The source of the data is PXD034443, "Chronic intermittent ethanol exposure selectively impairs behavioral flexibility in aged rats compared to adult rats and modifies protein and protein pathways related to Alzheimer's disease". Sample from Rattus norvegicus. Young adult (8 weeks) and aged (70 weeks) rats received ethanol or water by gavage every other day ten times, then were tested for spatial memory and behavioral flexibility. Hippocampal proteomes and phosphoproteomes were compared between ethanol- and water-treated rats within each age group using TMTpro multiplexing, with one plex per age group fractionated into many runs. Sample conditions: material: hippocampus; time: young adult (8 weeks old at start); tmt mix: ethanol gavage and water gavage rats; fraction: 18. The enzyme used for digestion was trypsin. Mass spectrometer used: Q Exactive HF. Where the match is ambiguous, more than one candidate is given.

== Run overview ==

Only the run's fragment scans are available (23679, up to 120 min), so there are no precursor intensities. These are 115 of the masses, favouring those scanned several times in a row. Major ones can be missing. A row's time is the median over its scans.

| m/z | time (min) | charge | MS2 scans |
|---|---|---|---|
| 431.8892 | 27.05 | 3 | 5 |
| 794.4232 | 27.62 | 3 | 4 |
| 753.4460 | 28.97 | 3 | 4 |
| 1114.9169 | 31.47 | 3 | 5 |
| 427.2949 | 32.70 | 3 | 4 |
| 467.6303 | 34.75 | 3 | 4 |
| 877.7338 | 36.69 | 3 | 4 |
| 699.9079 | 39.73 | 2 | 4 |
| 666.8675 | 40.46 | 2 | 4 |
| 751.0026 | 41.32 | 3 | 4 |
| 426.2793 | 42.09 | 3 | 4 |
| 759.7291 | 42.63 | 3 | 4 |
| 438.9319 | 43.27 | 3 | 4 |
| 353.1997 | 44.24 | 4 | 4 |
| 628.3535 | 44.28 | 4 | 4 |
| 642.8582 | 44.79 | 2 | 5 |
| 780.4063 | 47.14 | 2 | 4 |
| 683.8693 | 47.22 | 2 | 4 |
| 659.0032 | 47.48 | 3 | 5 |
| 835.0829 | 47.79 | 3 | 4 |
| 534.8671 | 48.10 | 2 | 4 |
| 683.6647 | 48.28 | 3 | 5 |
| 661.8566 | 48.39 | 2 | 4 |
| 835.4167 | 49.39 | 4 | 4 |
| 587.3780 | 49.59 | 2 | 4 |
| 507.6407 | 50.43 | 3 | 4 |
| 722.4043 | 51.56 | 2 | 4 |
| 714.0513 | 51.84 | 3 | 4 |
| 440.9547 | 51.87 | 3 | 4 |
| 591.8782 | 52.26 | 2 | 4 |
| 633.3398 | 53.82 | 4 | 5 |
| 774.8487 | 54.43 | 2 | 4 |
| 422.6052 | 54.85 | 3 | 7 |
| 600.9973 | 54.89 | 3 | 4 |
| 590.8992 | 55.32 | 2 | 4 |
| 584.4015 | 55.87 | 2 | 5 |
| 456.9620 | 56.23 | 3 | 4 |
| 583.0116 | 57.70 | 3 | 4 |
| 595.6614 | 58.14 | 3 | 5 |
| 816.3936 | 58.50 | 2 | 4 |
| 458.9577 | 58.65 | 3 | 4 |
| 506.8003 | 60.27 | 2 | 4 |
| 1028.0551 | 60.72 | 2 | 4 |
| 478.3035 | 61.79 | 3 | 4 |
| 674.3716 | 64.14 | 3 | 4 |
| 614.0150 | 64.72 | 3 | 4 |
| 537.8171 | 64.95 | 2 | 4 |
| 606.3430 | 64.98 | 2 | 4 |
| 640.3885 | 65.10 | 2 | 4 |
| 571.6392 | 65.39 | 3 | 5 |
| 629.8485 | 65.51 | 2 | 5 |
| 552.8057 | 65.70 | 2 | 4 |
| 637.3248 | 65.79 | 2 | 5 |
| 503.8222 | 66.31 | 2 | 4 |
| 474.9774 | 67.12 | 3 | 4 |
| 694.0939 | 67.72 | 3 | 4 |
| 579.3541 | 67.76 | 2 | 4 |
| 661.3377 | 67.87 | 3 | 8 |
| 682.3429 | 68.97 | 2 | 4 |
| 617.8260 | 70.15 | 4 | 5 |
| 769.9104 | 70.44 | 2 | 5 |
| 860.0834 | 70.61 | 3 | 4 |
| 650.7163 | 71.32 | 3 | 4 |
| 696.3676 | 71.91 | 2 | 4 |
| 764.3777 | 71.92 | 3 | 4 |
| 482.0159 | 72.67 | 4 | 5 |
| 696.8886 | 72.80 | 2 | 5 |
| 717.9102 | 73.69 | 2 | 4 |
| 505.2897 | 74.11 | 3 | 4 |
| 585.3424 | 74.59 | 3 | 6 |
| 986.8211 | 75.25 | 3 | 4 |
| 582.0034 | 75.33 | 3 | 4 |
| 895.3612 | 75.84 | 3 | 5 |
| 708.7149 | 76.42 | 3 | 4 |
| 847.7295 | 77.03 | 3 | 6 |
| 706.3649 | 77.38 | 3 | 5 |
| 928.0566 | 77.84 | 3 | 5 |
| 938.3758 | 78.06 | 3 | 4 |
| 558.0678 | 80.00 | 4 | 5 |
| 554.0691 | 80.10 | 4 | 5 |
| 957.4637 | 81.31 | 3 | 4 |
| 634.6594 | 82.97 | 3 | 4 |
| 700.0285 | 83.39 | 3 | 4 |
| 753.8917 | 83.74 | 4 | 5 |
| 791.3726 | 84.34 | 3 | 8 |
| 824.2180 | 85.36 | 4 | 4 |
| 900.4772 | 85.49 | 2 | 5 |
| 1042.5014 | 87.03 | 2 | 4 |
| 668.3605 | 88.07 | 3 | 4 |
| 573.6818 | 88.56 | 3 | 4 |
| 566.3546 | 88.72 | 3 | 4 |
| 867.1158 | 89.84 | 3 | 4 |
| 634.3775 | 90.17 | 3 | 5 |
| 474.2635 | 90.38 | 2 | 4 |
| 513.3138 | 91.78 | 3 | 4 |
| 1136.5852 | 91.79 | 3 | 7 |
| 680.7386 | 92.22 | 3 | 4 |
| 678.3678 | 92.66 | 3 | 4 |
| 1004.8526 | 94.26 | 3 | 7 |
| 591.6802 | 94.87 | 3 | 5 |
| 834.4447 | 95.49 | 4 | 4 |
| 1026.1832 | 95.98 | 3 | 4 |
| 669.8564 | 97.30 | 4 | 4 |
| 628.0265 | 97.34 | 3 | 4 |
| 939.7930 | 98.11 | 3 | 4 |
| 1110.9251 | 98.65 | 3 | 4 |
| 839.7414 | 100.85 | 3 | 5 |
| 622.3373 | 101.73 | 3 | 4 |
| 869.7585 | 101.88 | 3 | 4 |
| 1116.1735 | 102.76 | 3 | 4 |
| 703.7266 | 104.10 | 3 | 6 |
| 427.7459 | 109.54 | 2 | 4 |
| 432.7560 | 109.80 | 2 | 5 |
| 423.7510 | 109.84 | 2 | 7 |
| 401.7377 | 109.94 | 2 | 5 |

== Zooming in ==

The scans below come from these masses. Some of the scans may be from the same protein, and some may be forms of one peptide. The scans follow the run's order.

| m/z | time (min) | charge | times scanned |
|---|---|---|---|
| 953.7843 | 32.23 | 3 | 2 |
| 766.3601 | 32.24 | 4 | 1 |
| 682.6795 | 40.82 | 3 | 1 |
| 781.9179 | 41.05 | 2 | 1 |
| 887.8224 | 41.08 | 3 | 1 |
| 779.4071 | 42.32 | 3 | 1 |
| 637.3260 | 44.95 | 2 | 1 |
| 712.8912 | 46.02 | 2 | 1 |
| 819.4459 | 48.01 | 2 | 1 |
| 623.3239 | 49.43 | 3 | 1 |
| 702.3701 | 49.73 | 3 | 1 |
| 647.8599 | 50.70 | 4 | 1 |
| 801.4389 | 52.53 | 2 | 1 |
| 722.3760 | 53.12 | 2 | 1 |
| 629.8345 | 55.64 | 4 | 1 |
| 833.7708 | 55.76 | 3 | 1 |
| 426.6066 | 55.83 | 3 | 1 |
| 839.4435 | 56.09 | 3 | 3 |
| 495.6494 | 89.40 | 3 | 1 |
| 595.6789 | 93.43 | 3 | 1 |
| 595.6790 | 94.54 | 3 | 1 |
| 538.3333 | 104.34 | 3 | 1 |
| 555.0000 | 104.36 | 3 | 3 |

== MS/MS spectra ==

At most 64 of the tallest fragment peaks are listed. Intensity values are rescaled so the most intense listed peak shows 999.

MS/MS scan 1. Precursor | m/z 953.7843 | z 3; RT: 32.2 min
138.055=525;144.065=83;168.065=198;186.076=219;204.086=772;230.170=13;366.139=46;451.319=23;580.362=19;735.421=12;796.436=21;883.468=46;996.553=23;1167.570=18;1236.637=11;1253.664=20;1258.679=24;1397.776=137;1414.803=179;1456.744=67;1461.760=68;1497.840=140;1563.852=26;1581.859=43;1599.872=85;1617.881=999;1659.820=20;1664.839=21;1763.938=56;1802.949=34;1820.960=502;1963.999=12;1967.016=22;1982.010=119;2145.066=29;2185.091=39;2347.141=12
Fragment ions:
451.319 → y1+ +K(+304.21)
580.362 → y2+ +E
796.436 → y4+ +SE
883.468 → y5+ +S
996.553 → y6+ +I
138.055 → HexNAc fragment
144.065 → HexNAc fragment
168.065 → HexNAc-2H2O
186.076 → HexNAc-H2O
204.086 → HexNAc
366.139 → HexHexNAc
1414.803 → Y0+
1617.881 → Y1+
1763.938 → Y1+Fuc+
1820.960 → Y2+
1967.016 → Y2+Fuc+
2145.066 → Y4+
Peptide matches:
1. (+304.21)-N(+1444.53)ISSEEK(+304.21) - probable

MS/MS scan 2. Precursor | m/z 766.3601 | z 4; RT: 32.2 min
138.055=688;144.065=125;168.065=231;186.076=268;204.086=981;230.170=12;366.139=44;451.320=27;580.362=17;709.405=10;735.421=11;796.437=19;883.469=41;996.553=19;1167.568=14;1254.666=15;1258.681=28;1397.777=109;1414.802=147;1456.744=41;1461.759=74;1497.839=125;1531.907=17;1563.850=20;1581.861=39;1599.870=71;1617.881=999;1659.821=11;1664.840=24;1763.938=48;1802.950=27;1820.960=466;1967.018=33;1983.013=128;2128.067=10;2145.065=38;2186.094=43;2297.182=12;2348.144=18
Fragment ions:
451.320 → y1+ +K(+304.21)
580.362 → y2+ +E
709.405 → y3+ +E
796.437 → y4+ +S
883.469 → y5+ +S
996.553 → y6+ +I
138.055 → HexNAc fragment
144.065 → HexNAc fragment
168.065 → HexNAc-2H2O
186.076 → HexNAc-H2O
204.086 → HexNAc
366.139 → HexHexNAc
1414.802 → Y0+
1617.881 → Y1+
1763.938 → Y1+Fuc+
1820.960 → Y2+
1967.018 → Y2+Fuc+
1983.013 → Y3+
2145.065 → Y4+
Peptide matches:
1. (+304.21)-N(+1647.61)ISSEEK(+304.21) - probable

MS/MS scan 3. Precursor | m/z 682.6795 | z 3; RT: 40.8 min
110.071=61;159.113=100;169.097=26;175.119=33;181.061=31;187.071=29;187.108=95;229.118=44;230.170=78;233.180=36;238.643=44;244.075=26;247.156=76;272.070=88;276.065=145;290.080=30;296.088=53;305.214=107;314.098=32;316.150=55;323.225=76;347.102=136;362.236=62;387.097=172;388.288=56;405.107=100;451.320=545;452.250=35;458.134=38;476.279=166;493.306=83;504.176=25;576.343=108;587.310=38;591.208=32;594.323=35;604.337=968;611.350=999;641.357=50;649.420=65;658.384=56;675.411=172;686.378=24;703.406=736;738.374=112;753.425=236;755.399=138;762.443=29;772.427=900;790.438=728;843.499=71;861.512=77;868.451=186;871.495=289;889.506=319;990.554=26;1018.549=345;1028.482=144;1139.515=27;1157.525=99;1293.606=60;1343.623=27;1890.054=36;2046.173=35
Fragment ions:
451.320 → y1+ +K(+304.21)
611.350 → y2+ +C(+57.02)
753.425 → y4+ +AA
868.451 → y5+ +D
1028.482 → y6+ +C(+57.02)
1157.525 → y7+ +E
1343.623 → y9+ +SV
362.236 → b1+ +(+304.21)-G
476.279 → b2+ +N
604.337 → b3+ +Q
703.406 → b4+ +V
790.438 → b5+ +S
889.506 → b6+ +V
1018.549 → b7+ +E
1293.606 → b9+ +C(+57.02)D
594.323 → y2-NH3+
1139.515 → y7-H2O+
587.310 → b3-NH3+
686.378 → b4-NH3+
772.427 → b5-H2O+
871.495 → b6-H2O+
576.343 → a3+
675.411 → a4+
762.443 → a5+
861.512 → a6+
990.554 → a7+
159.113 → VS-CO internal
169.097 → VS-H2O internal
187.071 → DA internal
187.108 → VS internal
229.118 → VE internal
272.070 → EC(+57.02)-H2O internal
276.065 → C(+57.02)D internal
290.080 → EC(+57.02) internal
316.150 → SVE internal
347.102 → C(+57.02)DA internal
387.097 → EC(+57.02)D-H2O internal
405.107 → EC(+57.02)D internal
504.176 → VEC(+57.02)D internal
305.214 → tag ion
Peptide matches:
1. (+304.21)-GNQVSVEC(+57.02)DAAC(+57.02)K(+304.21) - confident

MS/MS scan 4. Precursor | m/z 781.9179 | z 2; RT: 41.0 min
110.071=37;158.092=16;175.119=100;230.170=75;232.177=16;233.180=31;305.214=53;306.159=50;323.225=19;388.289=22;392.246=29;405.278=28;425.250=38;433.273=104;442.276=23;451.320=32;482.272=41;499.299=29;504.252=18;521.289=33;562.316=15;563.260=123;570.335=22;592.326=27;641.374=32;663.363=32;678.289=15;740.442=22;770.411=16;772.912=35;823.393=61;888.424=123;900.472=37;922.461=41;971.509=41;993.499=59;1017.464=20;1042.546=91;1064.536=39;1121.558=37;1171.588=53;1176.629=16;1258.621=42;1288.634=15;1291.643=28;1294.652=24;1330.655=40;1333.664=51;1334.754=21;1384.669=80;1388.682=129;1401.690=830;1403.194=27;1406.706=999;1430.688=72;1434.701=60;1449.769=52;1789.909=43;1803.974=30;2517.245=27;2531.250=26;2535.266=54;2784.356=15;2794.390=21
Fragment ions:
175.119 → y1+ +R
442.276 → y4+ +PGI
499.299 → y5+ +G
570.335 → y6+ +A
641.374 → y7+ +A
740.442 → y8+ +V
900.472 → y9+ +C(+57.02)
971.509 → y10+ +A
1042.546 → y11+ +A
1171.588 → y12+ +E
392.246 → b1+ +(+304.21)-S
521.289 → b2+ +E
592.326 → b3+ +A
663.363 → b4+ +A
823.393 → b5+ +C(+57.02)
922.461 → b6+ +V
993.499 → b7+ +A
1064.536 → b8+ +A
1121.558 → b9+ +G
158.092 → y1-NH3+
425.250 → y4-NH3+
482.272 → y5-NH3+
772.912 → p-H2O++
305.214 → tag ion
Peptide matches:
1. (+304.21)-SEAAC(+57.02)VAAGPGIR - confident

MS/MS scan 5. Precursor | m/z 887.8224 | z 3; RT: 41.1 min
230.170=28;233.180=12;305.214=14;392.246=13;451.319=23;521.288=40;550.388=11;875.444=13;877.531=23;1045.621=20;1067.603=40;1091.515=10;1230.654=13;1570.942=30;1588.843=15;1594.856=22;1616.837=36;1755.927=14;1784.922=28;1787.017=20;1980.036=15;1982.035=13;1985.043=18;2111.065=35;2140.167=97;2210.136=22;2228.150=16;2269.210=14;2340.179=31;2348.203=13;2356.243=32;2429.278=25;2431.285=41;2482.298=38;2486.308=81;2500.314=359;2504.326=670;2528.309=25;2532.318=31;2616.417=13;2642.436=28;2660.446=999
Fragment ions: no assignments
Peptide matches: unidentified

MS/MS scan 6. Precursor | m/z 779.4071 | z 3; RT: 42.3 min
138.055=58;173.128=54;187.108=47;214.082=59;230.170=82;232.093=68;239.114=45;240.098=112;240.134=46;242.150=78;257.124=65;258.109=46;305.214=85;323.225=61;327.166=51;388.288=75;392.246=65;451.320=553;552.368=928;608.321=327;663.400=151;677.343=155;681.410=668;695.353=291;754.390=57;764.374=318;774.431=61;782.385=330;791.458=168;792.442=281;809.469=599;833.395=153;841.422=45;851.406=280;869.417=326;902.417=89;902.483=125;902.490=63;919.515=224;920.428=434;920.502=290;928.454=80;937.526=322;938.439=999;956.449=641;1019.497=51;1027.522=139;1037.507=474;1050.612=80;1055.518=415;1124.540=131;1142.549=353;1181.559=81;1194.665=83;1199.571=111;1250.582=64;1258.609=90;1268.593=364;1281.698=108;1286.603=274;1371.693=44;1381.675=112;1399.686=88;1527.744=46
Fragment ions:
451.320 → y1+ +K(+304.21)
552.368 → y2+ +T
681.410 → y3+ +E
809.469 → y4+ +Q
937.526 → y5+ +Q
1050.612 → y6+ +L
1194.665 → y8+ +GS
1281.698 → y9+ +S
392.246 → b1+ +(+304.21)-S
608.321 → b3+ +TD
695.353 → b4+ +S
782.385 → b5+ +S
869.417 → b6+ +S
956.449 → b7+ +S
1055.518 → b8+ +V
1142.549 → b9+ +S
1199.571 → b10+ +G
1286.603 → b11+ +S
1399.686 → b12+ +L
1527.744 → b13+ +Q
663.400 → y3-H2O+
791.458 → y4-H2O+
792.442 → y4-NH3+
919.515 → y5-H2O+
920.502 → y5-NH3+
677.343 → b4-H2O+
764.374 → b5-H2O+
851.406 → b6-H2O+
938.439 → b7-H2O+
1037.507 → b8-H2O+
1124.540 → b9-H2O+
1181.559 → b10-H2O+
1268.593 → b11-H2O+
1381.675 → b12-H2O+
754.390 → a5+
841.422 → a6+
928.454 → a7+
1027.522 → a8+
1258.609 → a11+
1371.693 → a12+
187.108 → SV internal
214.082 → SGS-H2O internal
232.093 → SGS internal
240.098 → QE-H2O internal
242.150 → LQ internal
257.124 → QQ internal
258.109 → QE internal
305.214 → tag ion
Peptide matches:
1. (+304.21)-STDSSSSVSGSLQQETK(+304.21) - confident

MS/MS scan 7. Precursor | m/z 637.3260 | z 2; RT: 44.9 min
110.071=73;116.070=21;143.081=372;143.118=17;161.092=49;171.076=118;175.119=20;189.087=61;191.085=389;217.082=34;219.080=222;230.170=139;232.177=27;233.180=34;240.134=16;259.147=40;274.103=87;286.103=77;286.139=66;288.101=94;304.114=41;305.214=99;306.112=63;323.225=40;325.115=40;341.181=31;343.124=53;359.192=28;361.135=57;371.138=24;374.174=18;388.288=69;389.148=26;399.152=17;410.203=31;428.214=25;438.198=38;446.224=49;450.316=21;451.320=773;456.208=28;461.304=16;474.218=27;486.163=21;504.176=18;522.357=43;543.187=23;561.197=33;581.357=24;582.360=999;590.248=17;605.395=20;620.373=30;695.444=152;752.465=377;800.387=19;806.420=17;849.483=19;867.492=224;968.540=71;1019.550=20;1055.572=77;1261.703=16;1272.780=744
Fragment ions:
451.320 → y1+ +K(+304.21)
582.360 → y2+ +M
695.444 → y3+ +L
752.465 → y4+ +G
867.492 → y5+ +D
968.540 → y6+ +T
1055.572 → y7+ +S
219.080 → b2+ +SM
306.112 → b3+ +S
849.483 → y5-H2O+
288.101 → b3-H2O+
389.148 → b4-H2O+
504.176 → b5-H2O+
561.197 → b6-H2O+
191.085 → a2+
161.092 → ST-CO internal
171.076 → ST-H2O internal
189.087 → ST internal
217.082 → TD internal
274.103 → TDG internal
286.103 → STD-H2O internal
286.139 → DGL internal
304.114 → STD internal
361.135 → STDG internal
305.214 → tag ion
Peptide matches:
1. SMSTDGLMK(+304.21) - confident

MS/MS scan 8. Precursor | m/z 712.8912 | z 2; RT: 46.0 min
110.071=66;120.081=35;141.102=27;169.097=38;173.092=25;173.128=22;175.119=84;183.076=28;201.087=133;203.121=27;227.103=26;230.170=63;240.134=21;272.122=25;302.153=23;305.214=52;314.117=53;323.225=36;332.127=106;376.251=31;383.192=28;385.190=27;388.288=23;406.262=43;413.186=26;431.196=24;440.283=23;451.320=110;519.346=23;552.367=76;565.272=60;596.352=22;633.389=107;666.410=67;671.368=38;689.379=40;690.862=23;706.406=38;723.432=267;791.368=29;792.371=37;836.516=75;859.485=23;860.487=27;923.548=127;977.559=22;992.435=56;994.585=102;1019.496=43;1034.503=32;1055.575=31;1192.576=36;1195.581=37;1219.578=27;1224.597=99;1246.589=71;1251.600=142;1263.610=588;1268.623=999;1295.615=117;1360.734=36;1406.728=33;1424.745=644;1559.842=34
Fragment ions:
451.320 → y1+ +K(+304.21)
552.367 → y2+ +T
666.410 → y3+ +N
723.432 → y4+ +G
836.516 → y5+ +L
923.548 → y6+ +S
994.585 → y7+ +A
201.087 → b2+ +EA
332.127 → b3+ +M
431.196 → b4+ +V
706.406 → y4-NH3+
977.559 → y7-NH3+
183.076 → b2-H2O+
314.117 → b3-H2O+
413.186 → b4-H2O+
173.092 → a2+
302.153 → AMV internal
305.214 → tag ion
Peptide matches:
1. EAMVASLGNTK(+304.21) - confident

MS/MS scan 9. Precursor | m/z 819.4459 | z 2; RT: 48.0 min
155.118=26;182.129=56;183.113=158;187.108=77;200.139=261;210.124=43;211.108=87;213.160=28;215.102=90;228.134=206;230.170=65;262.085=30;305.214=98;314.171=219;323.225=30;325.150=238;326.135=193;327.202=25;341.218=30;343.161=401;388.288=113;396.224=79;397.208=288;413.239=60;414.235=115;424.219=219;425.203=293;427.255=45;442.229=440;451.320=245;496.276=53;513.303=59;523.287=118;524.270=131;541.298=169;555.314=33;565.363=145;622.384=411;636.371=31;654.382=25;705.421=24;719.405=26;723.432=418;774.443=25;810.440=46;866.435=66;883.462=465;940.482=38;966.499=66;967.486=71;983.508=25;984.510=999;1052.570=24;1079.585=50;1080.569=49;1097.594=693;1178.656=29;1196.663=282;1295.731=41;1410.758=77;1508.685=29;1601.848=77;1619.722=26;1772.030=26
Fragment ions:
451.320 → y1+ +K(+304.21)
565.363 → y2+ +N
622.384 → y3+ +G
723.432 → y4+ +T
883.462 → y5+ +C(+57.02)
984.510 → y6+ +T
1097.594 → y7+ +I
1196.663 → y8+ +V
1295.731 → y9+ +V
1410.758 → y10+ +D
228.134 → b2+ +QV
343.161 → b3+ +D
442.229 → b4+ +V
541.298 → b5+ +V
654.382 → b6+ +I
705.421 → y4-H2O+
866.435 → y5-NH3+
966.499 → y6-H2O+
967.486 → y6-NH3+
1079.585 → y7-H2O+
1080.569 → y7-NH3+
1178.656 → y8-H2O+
210.124 → b2-H2O+
211.108 → b2-NH3+
325.150 → b3-H2O+
326.135 → b3-NH3+
424.219 → b4-H2O+
425.203 → b4-NH3+
523.287 → b5-H2O+
524.270 → b5-NH3+
636.371 → b6-H2O+
200.139 → a2+
414.235 → a4+
513.303 → a5+
810.440 → p-H2O++
187.108 → VD-CO internal
213.160 → VI internal
215.102 → VD internal
262.085 → TC(+57.02) internal
314.171 → VDV internal
413.239 → VDVV internal
427.255 → DVVI internal
305.214 → tag ion
Peptide matches:
1. QVDVVITC(+57.02)TGNK(+304.21) - confident

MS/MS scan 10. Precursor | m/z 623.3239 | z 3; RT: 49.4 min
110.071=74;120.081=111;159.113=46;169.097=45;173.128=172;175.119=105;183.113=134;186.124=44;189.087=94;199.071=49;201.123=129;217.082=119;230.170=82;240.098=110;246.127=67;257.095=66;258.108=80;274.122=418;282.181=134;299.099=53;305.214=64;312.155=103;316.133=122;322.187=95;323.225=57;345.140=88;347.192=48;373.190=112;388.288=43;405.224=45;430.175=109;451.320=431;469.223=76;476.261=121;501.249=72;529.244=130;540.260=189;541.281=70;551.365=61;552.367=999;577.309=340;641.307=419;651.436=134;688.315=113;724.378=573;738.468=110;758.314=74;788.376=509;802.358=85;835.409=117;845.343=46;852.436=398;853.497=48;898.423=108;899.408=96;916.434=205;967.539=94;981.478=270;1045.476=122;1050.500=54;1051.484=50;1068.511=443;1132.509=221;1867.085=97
Fragment ions:
451.320 → y1+ +K(+304.21)
552.367 → y2+ +T
651.436 → y3+ +V
738.468 → y4+ +S
853.497 → y5+ +D
967.539 → y6+ +N
274.122 → b2+ +LC(+57.02)
373.190 → b3+ +V
541.281 → b5+ +PA
688.315 → b6+ +M(+15.99)
802.358 → b7+ +N
246.127 → a2+
316.133 → PAM(+15.99) internal
430.175 → PAM(+15.99)N internal
529.244 → PAM(+15.99)NV internal
305.214 → tag ion
Peptide matches:
1. LC(+57.02)VPAM(+15.99)NVNDSVTK(+304.21) - probable

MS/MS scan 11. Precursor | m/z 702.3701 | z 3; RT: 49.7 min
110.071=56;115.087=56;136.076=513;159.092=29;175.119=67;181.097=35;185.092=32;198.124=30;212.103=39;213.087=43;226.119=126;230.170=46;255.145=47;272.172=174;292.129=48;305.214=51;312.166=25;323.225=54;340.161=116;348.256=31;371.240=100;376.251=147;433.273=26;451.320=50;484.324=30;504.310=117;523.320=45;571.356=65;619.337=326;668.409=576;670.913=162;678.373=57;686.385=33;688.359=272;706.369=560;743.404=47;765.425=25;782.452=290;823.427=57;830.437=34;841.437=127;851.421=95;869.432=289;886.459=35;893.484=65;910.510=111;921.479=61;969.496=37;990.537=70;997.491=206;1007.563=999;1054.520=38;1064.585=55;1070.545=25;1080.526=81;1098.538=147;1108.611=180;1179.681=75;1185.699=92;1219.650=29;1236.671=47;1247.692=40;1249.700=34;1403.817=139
Fragment ions:
175.119 → y1+ +R
272.172 → y2+ +P
371.240 → y3+ +V
484.324 → y4+ +I
571.356 → y5+ +S
668.409 → y6+ +P
782.452 → y7+ +N
910.510 → y8+ +Q
1007.563 → y9+ +P
1108.611 → y10+ +T
1236.671 → y11+ +Q
376.251 → b1+ +(+304.21)-A
504.310 → b2+ +Q
619.337 → b3+ +D
706.369 → b4+ +S
869.432 → b5+ +Y
997.491 → b6+ +Q
1098.538 → b7+ +T
255.145 → y2-NH3+
765.425 → y7-NH3+
893.484 → y8-NH3+
990.537 → y9-NH3+
1219.650 → y11-NH3+
688.359 → b4-H2O+
851.421 → b5-H2O+
1080.526 → b7-H2O+
348.256 → a1+
678.373 → a4+
841.437 → a5+
969.496 → a6+
1070.545 → a7+
185.092 → PS internal
198.124 → PQ-CO internal
212.103 → NP internal
226.119 → PQ internal
292.129 → YQ internal
340.161 → PQN internal
136.076 → imm. Y
305.214 → tag ion
Peptide matches:
1. (+304.21)-AQDSYQTPQNPSIVPR - confident

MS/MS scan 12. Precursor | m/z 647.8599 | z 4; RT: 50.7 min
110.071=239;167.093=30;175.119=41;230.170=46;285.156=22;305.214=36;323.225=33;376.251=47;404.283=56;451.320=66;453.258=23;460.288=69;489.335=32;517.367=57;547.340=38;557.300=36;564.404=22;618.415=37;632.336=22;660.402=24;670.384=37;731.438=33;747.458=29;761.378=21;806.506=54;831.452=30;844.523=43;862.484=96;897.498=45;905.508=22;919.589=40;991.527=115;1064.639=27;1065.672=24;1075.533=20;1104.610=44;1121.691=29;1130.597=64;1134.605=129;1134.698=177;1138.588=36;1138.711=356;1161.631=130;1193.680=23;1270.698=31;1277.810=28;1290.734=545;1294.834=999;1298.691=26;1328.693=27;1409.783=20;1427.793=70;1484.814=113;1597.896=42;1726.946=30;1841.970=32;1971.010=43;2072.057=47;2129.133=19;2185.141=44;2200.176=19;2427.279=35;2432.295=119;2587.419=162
Fragment ions:
175.119 → y1+ +R
460.288 → y4+ +AIT
632.336 → y6+ +GD
1064.639 → y7+ +K(+304.21)
1193.680 → y8+ +E
1290.734 → y9+ +P
1427.793 → y10+ +H
1484.814 → y11+ +G
1597.896 → y12+ +L
1726.946 → y13+ +E
1841.970 → y14+ +D
1971.010 → y15+ +E
2072.057 → y16+ +T
2185.141 → y17+ +L
404.283 → b1+ +(+304.21)-V
517.367 → b2+ +L
618.415 → b3+ +T
747.458 → b4+ +E
862.484 → b5+ +D
991.527 → b6+ +E
1104.610 → b7+ +L
1161.631 → b8+ +G
1298.691 → b9+ +H
2129.133 → b14+
2200.176 → b15+ +A
557.300 → y5-H2O+
1409.783 → y10-H2O+
1270.698 → a9+
831.452 → PEK(+304.21)GD internal
110.071 → imm. H
305.214 → tag ion
Peptide matches:
1. (+304.21)-VLTEDELGHPEK(+304.21)GDAITR - confident

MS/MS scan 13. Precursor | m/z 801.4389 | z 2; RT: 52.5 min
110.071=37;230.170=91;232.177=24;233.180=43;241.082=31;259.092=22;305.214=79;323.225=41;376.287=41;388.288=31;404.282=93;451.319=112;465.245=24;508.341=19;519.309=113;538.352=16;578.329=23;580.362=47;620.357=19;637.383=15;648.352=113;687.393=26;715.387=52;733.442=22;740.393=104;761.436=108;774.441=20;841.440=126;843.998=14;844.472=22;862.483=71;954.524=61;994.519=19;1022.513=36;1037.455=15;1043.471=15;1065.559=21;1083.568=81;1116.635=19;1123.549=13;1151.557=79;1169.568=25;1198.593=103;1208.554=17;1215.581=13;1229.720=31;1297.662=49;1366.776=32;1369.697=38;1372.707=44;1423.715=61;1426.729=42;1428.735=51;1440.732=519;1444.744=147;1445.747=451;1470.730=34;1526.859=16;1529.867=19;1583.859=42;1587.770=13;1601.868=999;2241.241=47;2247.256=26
Fragment ions:
451.319 → y1+ +K(+304.21)
580.362 → y2+ +E
740.393 → y3+ +C(+57.02)
841.440 → y4+ +T
954.524 → y5+ +L
1083.568 → y6+ +E
1198.593 → y7+ +D
404.282 → b1+ +(+304.21)-V
519.309 → b2+ +D
648.352 → b3+ +E
761.436 → b4+ +L
862.483 → b5+ +T
1022.513 → b6+ +C(+57.02)
1151.557 → b7+ +E
1065.559 → y6-H2O+
844.472 → b5-H2O+
376.287 → a1+
620.357 → a3+
733.442 → a4+
994.519 → a6+
1601.868 → p+
305.214 → tag ion
Peptide matches:
1. (+304.21)-VDELTC(+57.02)EK(+304.21) - confident

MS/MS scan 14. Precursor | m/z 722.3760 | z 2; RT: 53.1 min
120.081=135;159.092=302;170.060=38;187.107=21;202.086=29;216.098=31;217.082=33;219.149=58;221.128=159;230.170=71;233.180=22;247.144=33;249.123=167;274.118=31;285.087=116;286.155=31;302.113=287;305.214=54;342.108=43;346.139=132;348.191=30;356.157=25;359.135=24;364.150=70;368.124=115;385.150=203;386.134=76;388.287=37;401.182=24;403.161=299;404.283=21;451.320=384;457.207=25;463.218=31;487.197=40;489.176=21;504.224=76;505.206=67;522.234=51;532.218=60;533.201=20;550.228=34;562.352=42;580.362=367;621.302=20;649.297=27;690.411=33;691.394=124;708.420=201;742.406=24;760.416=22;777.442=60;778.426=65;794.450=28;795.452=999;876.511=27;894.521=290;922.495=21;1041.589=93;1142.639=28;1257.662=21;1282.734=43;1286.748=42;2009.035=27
Fragment ions:
451.320 → y1+ +K(+304.21)
580.362 → y2+ +E
708.420 → y3+ +Q
795.452 → y4+ +S
894.521 → y5+ +V
1041.589 → y6+ +F
1142.639 → y7+ +T
1257.662 → y8+ +D
302.113 → b2+ +WD
403.161 → b3+ +T
550.228 → b4+ +F
649.297 → b5+ +V
562.352 → y2-H2O+
690.411 → y3-H2O+
691.394 → y3-NH3+
777.442 → y4-H2O+
778.426 → y4-NH3+
876.511 → y5-H2O+
385.150 → b3-H2O+
532.218 → b4-H2O+
274.118 → a2+
522.234 → a4+
621.302 → a5+
187.107 → VS internal
216.098 → SQ internal
217.082 → DT internal
219.149 → FV-CO internal
221.128 → TF-CO internal
247.144 → FV internal
249.123 → TF internal
346.139 → DTF-H2O internal
348.191 → TFV internal
364.150 → DTF internal
463.218 → DTFV internal
120.081 → imm. F
159.092 → imm. W
305.214 → tag ion
Peptide matches:
1. WDTFVSQEK(+304.21) - confident

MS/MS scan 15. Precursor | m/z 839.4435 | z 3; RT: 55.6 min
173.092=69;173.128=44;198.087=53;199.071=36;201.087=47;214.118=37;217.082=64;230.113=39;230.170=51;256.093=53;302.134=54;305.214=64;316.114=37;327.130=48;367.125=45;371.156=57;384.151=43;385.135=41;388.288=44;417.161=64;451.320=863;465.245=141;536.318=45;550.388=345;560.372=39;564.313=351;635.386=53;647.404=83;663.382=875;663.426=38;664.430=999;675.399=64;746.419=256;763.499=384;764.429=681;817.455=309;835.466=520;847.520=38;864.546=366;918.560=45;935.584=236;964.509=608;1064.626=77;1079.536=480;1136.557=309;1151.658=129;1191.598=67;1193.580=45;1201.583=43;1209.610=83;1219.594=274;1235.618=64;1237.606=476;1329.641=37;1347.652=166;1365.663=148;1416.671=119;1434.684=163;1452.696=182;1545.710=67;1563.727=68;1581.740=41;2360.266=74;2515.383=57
Fragment ions:
451.320 → y1+ +K(+304.21)
550.388 → y2+ +V
664.430 → y3+ +N
763.499 → y4+ +V
864.546 → y5+ +T
935.584 → y6+ +A
1064.626 → y7+ +E
1151.658 → y8+ +S
465.245 → b1+ +(+304.21)-C(+57.02)
564.313 → b2+ +V
663.382 → b3+ +V
764.429 → b4+ +T
835.466 → b5+ +A
964.509 → b6+ +E
1079.536 → b7+ +D
1136.557 → b8+ +G
1237.606 → b9+ +T
1365.663 → b10+ +Q
1452.696 → b11+ +S
1581.740 → b12+ +E
647.404 → y3-NH3+
847.520 → y5-NH3+
918.560 → y6-NH3+
746.419 → b4-H2O+
817.455 → b5-H2O+
1219.594 → b9-H2O+
1347.652 → b10-H2O+
1434.684 → b11-H2O+
1563.727 → b12-H2O+
536.318 → a2+
635.386 → a3+
1209.610 → a9+
173.092 → TA internal
199.071 → SE-H2O internal
201.087 → AE internal
214.118 → VN internal
217.082 → SE internal
230.113 → TQ internal
302.134 → TAE internal
316.114 → AED internal
417.161 → TAED internal
305.214 → tag ion
Peptide matches:
1. (+304.21)-C(+57.02)VVTAEDGTQSEATVNVK(+304.21) - confident

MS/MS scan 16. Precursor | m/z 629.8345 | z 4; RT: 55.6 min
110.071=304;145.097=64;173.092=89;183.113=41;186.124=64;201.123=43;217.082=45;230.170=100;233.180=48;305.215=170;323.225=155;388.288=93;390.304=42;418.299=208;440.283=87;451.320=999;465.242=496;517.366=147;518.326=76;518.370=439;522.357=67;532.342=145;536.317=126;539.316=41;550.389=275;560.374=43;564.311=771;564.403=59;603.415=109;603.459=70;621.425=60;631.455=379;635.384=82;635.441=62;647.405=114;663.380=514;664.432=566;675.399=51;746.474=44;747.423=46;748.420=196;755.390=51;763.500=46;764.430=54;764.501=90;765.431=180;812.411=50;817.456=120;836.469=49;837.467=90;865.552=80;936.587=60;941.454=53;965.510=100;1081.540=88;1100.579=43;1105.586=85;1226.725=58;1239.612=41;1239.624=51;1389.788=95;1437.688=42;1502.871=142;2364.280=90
Same neutral mass as scan 15, at another charge and at about the same time. Recurring here: that scan's b1+, b2+, b3+, b4+, y1+, y2+, y3+ and y4+.
Fragment ions:
451.320 → y1+ +K(+304.21)
550.389 → y2+ +V
664.432 → y3+ +N
763.500 → y4+ +V
465.242 → b1+ +(+304.21)-C(+57.02)
564.311 → b2+ +V
663.380 → b3+ +V
764.430 → b4+ +T
647.405 → y3-NH3+
746.474 → y4-NH3+
817.456 → b5-H2O+
536.317 → a2+
635.384 → a3+
145.097 → TA-CO internal
173.092 → TA internal
183.113 → VT-H2O internal
201.123 → VT internal
217.082 → SE internal
305.215 → tag ion
Peptide matches:
1. (+304.21)-C(+57.02)VVTAEDGTQSEATVNVK(+304.21) - probable

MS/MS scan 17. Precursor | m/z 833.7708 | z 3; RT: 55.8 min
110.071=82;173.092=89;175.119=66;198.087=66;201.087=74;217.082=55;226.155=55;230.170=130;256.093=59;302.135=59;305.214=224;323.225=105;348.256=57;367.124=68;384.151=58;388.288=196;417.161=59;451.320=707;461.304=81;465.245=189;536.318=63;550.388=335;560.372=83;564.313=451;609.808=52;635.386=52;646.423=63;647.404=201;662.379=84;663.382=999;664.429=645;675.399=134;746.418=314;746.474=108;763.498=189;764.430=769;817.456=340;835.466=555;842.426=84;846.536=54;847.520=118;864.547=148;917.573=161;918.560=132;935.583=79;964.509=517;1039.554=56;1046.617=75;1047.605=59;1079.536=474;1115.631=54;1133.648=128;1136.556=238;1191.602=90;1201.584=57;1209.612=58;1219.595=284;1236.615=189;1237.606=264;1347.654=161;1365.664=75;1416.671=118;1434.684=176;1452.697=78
Fragment ions: no assignments
Peptide matches: not identified

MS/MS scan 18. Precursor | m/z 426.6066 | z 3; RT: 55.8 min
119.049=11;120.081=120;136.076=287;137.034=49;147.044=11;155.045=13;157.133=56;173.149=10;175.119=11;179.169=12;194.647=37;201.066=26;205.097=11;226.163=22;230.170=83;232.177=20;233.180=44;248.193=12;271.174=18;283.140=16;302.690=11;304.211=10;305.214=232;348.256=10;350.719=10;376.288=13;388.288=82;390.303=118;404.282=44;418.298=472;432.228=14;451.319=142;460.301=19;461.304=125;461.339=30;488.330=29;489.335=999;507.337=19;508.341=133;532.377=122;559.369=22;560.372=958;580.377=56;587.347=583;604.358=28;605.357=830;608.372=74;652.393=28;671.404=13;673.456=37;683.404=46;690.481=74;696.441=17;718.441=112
Fragment ions:
451.319 → y1+ +K(+304.21)
226.163 → y1++
508.341 → y2+ +G
605.357 → y3+ +N(-17.03)
718.441 → y4+ +L
418.298 → b1+ +(+304.21)-L
489.335 → b2+ +A
560.372 → b3+ +A
673.456 → b4+ +L
587.347 → y3-H2O+
390.303 → a1+
461.339 → a2+
532.377 → a3+
155.045 → N(-17.03)G internal
305.214 → tag ion
Peptide matches:
1. (+304.21)-LAALN(-17.03)GK(+304.21) - probable

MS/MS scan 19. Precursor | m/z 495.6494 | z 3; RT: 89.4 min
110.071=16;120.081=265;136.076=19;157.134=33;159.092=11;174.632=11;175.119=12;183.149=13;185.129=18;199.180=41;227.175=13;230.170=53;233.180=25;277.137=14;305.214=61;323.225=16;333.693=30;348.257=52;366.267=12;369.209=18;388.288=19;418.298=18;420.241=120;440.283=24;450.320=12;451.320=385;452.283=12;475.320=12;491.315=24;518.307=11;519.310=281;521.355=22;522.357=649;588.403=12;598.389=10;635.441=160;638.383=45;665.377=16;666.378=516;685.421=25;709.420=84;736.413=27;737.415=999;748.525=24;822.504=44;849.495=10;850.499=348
Fragment ions:
451.320 → y1+ +K(+304.21)
522.357 → y2+ +A
635.441 → y3+ +I
748.525 → y4+ +L
420.241 → b1+ +(+304.21)-D
519.310 → b2+ +V
666.378 → b3+ +F
737.415 → b4+ +A
850.499 → b5+ +L
491.315 → a2+
638.383 → a3+
709.420 → a4+
822.504 → a5+
157.134 → AL-CO internal
185.129 → AL internal
199.180 → LI-CO internal
227.175 → LI internal
120.081 → imm. F
305.214 → tag ion
Peptide matches:
1. (+304.21)-DVFALIAK(+304.21) - confident

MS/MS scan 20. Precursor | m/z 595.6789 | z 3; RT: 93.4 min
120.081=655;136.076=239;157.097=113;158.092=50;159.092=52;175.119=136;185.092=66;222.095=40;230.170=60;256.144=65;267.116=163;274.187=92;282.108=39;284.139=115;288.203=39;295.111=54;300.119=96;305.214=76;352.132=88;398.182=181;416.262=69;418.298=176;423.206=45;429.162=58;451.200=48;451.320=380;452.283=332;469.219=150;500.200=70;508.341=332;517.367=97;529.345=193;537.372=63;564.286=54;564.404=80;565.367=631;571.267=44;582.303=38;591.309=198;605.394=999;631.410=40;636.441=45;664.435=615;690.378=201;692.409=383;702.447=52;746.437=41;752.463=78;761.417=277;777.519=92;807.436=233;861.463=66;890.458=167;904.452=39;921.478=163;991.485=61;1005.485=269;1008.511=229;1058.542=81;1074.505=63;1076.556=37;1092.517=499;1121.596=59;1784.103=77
Fragment ions:
175.119 → y1+ +R
288.203 → y2+ +I
416.262 → y3+ +Q
529.345 → y4+ +L
692.409 → y5+ +Y
807.436 → y6+ +N(+0.98)
921.478 → y7+ +N
1008.511 → y8+ +S
1121.596 → y9+ +L
452.283 → b1+ +(+304.21)-F
565.367 → b2+ +I
664.435 → b3+ +V
777.519 → b4+ +L
158.092 → y1-NH3+
904.452 → y7-NH3+
991.485 → y8-NH3+
537.372 → a2+
636.441 → a3+
120.081 → imm. F
136.076 → imm. Y
305.214 → tag ion
Peptide matches:
1. (+304.21)-FIVLSNN(+0.98)YLQIR - confident

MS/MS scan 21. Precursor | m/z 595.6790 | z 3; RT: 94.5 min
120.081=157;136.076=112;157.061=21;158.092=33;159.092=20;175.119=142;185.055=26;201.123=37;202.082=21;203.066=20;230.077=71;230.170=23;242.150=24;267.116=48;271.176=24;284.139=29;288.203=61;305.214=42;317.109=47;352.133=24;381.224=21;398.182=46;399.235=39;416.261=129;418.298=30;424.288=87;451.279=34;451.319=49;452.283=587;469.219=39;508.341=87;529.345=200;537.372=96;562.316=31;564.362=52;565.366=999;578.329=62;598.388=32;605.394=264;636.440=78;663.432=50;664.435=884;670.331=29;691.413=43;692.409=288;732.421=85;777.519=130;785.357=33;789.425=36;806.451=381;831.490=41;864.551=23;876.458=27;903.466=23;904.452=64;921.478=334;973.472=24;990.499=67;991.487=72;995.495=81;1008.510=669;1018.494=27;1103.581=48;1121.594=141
Same precursor as scan 20. A modification may sit on another residue here, which would move the fragments between the two sites. Shared peaks include scan 20's y1+, y2+, y3+, y4+, y5+, y7+, y8+ and y9+.
Fragment ions:
175.119 → y1+ +R
288.203 → y2+ +I
416.261 → y3+ +Q
529.345 → y4+ +L
692.409 → y5+ +Y
806.451 → y6+ +N
921.478 → y7+ +N(+0.98)
1008.510 → y8+ +S
1121.594 → y9+ +L
452.283 → b1+ +(+304.21)-F
565.366 → b2+ +I
664.435 → b3+ +V
777.519 → b4+ +L
864.551 → b5+ +S
158.092 → y1-NH3+
271.176 → y2-NH3+
399.235 → y3-NH3+
789.425 → y6-NH3+
904.452 → y7-NH3+
990.499 → y8-H2O+
991.487 → y8-NH3+
1103.581 → y9-H2O+
424.288 → a1+
537.372 → a2+
636.440 → a3+
185.055 → SN(+0.98)-H2O internal
201.123 → LS internal
202.082 → N(+0.98)N-CO internal
203.066 → SN(+0.98) internal
230.077 → N(+0.98)N internal
242.150 → LQ internal
317.109 → SN(+0.98)N internal
120.081 → imm. F
136.076 → imm. Y
305.214 → tag ion
Peptide matches:
1. (+304.21)-FIVLSN(+0.98)NYLQIR - confident

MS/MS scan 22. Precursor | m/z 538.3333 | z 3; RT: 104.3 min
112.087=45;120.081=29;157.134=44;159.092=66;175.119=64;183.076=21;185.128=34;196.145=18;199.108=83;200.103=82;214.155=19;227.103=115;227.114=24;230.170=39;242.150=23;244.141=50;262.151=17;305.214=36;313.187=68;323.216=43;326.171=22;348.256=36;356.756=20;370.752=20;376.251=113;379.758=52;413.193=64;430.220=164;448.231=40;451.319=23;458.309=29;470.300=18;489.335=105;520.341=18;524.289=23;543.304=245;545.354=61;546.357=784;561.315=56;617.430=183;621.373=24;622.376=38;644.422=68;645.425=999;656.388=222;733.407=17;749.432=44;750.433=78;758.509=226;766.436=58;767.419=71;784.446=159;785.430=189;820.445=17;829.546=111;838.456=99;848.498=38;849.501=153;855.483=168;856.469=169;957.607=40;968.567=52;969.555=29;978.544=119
Fragment ions: no assignments
Peptide matches: unidentified

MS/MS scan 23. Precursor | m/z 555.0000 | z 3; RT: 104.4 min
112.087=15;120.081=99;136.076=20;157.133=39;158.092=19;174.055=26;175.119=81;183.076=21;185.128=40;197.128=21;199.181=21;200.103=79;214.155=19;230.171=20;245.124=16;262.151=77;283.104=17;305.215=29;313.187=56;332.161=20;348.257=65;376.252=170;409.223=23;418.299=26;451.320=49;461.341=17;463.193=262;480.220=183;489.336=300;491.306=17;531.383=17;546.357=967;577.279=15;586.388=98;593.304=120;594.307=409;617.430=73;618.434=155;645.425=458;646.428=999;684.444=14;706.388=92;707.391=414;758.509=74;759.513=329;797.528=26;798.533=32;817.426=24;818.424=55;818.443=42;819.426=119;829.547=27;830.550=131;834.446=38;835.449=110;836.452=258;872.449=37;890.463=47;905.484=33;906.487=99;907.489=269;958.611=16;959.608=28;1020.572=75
Fragment ions:
175.119 → y1+ +R
262.151 → y2+ +S
480.220 → y3+ +W(+31.99)
593.304 → y4+ +I
706.388 → y5+ +L
834.446 → y6+ +Q
905.484 → y7+ +A
376.252 → b1+ +(+304.21)-A
489.336 → b2+ +L
546.357 → b3+ +G
645.425 → b4+ +V
758.509 → b5+ +L
829.547 → b6+ +A
158.092 → y1-NH3+
245.124 → y2-NH3+
463.193 → y3-NH3+
817.426 → y6-NH3+
348.257 → a1+
461.341 → a2+
617.430 → a4+
157.133 → LA-CO internal
185.128 → LA internal
200.103 → AQ internal
313.187 → LAQ internal
332.161 → IW(+31.99) internal
112.087 → imm. R-NH3
305.215 → tag ion
Peptide matches:
1. (+304.21)-ALGVLAQLIW(+31.99)SR - probable

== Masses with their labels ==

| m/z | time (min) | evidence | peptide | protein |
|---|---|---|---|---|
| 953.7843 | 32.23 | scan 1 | (+304.21)-N(+1444.53)ISSEEK(+304.21) | Ncam1 |
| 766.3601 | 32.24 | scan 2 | (+304.21)-N(+1647.61)ISSEEK(+304.21) | Ncam1 |
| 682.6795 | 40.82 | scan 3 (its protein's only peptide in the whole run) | (+304.21)-GNQVSVEC(+57.02)DAAC(+57.02)K(+304.21) | Nfxl1 (rests on one peptide) |
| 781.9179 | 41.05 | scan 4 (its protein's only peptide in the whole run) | (+304.21)-SEAAC(+57.02)VAAGPGIR | Atrn (rests on one peptide) |
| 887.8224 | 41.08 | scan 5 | unlabelled | - |
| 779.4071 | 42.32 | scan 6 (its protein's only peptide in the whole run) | (+304.21)-STDSSSSVSGSLQQETK(+304.21) | Caap1 (rests on one peptide) |
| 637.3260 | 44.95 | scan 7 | SMSTDGLMK(+304.21) | Cs |
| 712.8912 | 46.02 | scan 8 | EAMVASLGNTK(+304.21) | Ak5 |
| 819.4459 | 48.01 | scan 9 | QVDVVITC(+57.02)TGNK(+304.21) | Ahcyl1 |
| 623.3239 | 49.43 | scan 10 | LC(+57.02)VPAM(+15.99)NVNDSVTK(+304.21) | Ahcyl1 |
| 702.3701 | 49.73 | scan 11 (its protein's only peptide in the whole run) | (+304.21)-AQDSYQTPQNPSIVPR | Smg1 (rests on one peptide) |
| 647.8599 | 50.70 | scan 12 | (+304.21)-VLTEDELGHPEK(+304.21)GDAITR | Fdps |
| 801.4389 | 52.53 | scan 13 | (+304.21)-VDELTC(+57.02)EK(+304.21) | Spag9 |
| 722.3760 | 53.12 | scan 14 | WDTFVSQEK(+304.21) | Ak5 |
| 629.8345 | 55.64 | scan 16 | (+304.21)-C(+57.02)VVTAEDGTQSEATVNVK(+304.21) | Ncam1 |
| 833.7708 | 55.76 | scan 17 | unlabelled | - |
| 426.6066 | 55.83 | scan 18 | (+304.21)-LAALN(-17.03)GK(+304.21) | Ncam1 |
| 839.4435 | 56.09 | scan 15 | (+304.21)-C(+57.02)VVTAEDGTQSEATVNVK(+304.21) | Ncam1 |
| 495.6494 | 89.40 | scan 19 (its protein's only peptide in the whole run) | (+304.21)-DVFALIAK(+304.21) | Dnajc21 (rests on one peptide) |
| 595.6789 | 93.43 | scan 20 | (+304.21)-FIVLSNN(+0.98)YLQIR | Ncam1 |
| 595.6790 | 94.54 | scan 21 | (+304.21)-FIVLSN(+0.98)NYLQIR | Ncam1 |
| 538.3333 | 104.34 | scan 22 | unlabelled | - |
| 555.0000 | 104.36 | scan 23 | (+304.21)-ALGVLAQLIW(+31.99)SR | Cs |

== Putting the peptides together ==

- Scans 1, 2, 15, 16, 18, 20 and 21: 4 peptides of Neural cell adhesion molecule 1 (Ncam1, P13596). These scans cover residues 96-113, 166-177, 348-354 and 587-593 of its 858 residues.
- Scans 7 and 23: 2 peptides of Citrate synthase, mitochondrial (Cs, Q8VHF5). These scans cover residues 429-440 and 451-459 of its 466 residues.
- Scans 8 and 14: 2 peptides of Adenylate kinase 5 (Ak5, A0A8I6GL77). These scans cover residues 112-120 and 502-512 of its 618 residues.
- Scans 9 and 10: 2 peptides of S-adenosylhomocysteine hydrolase-like protein 1 (Ahcyl1, B5DFN2). These scans cover residues 224-237 and 319-330 of its 483 residues.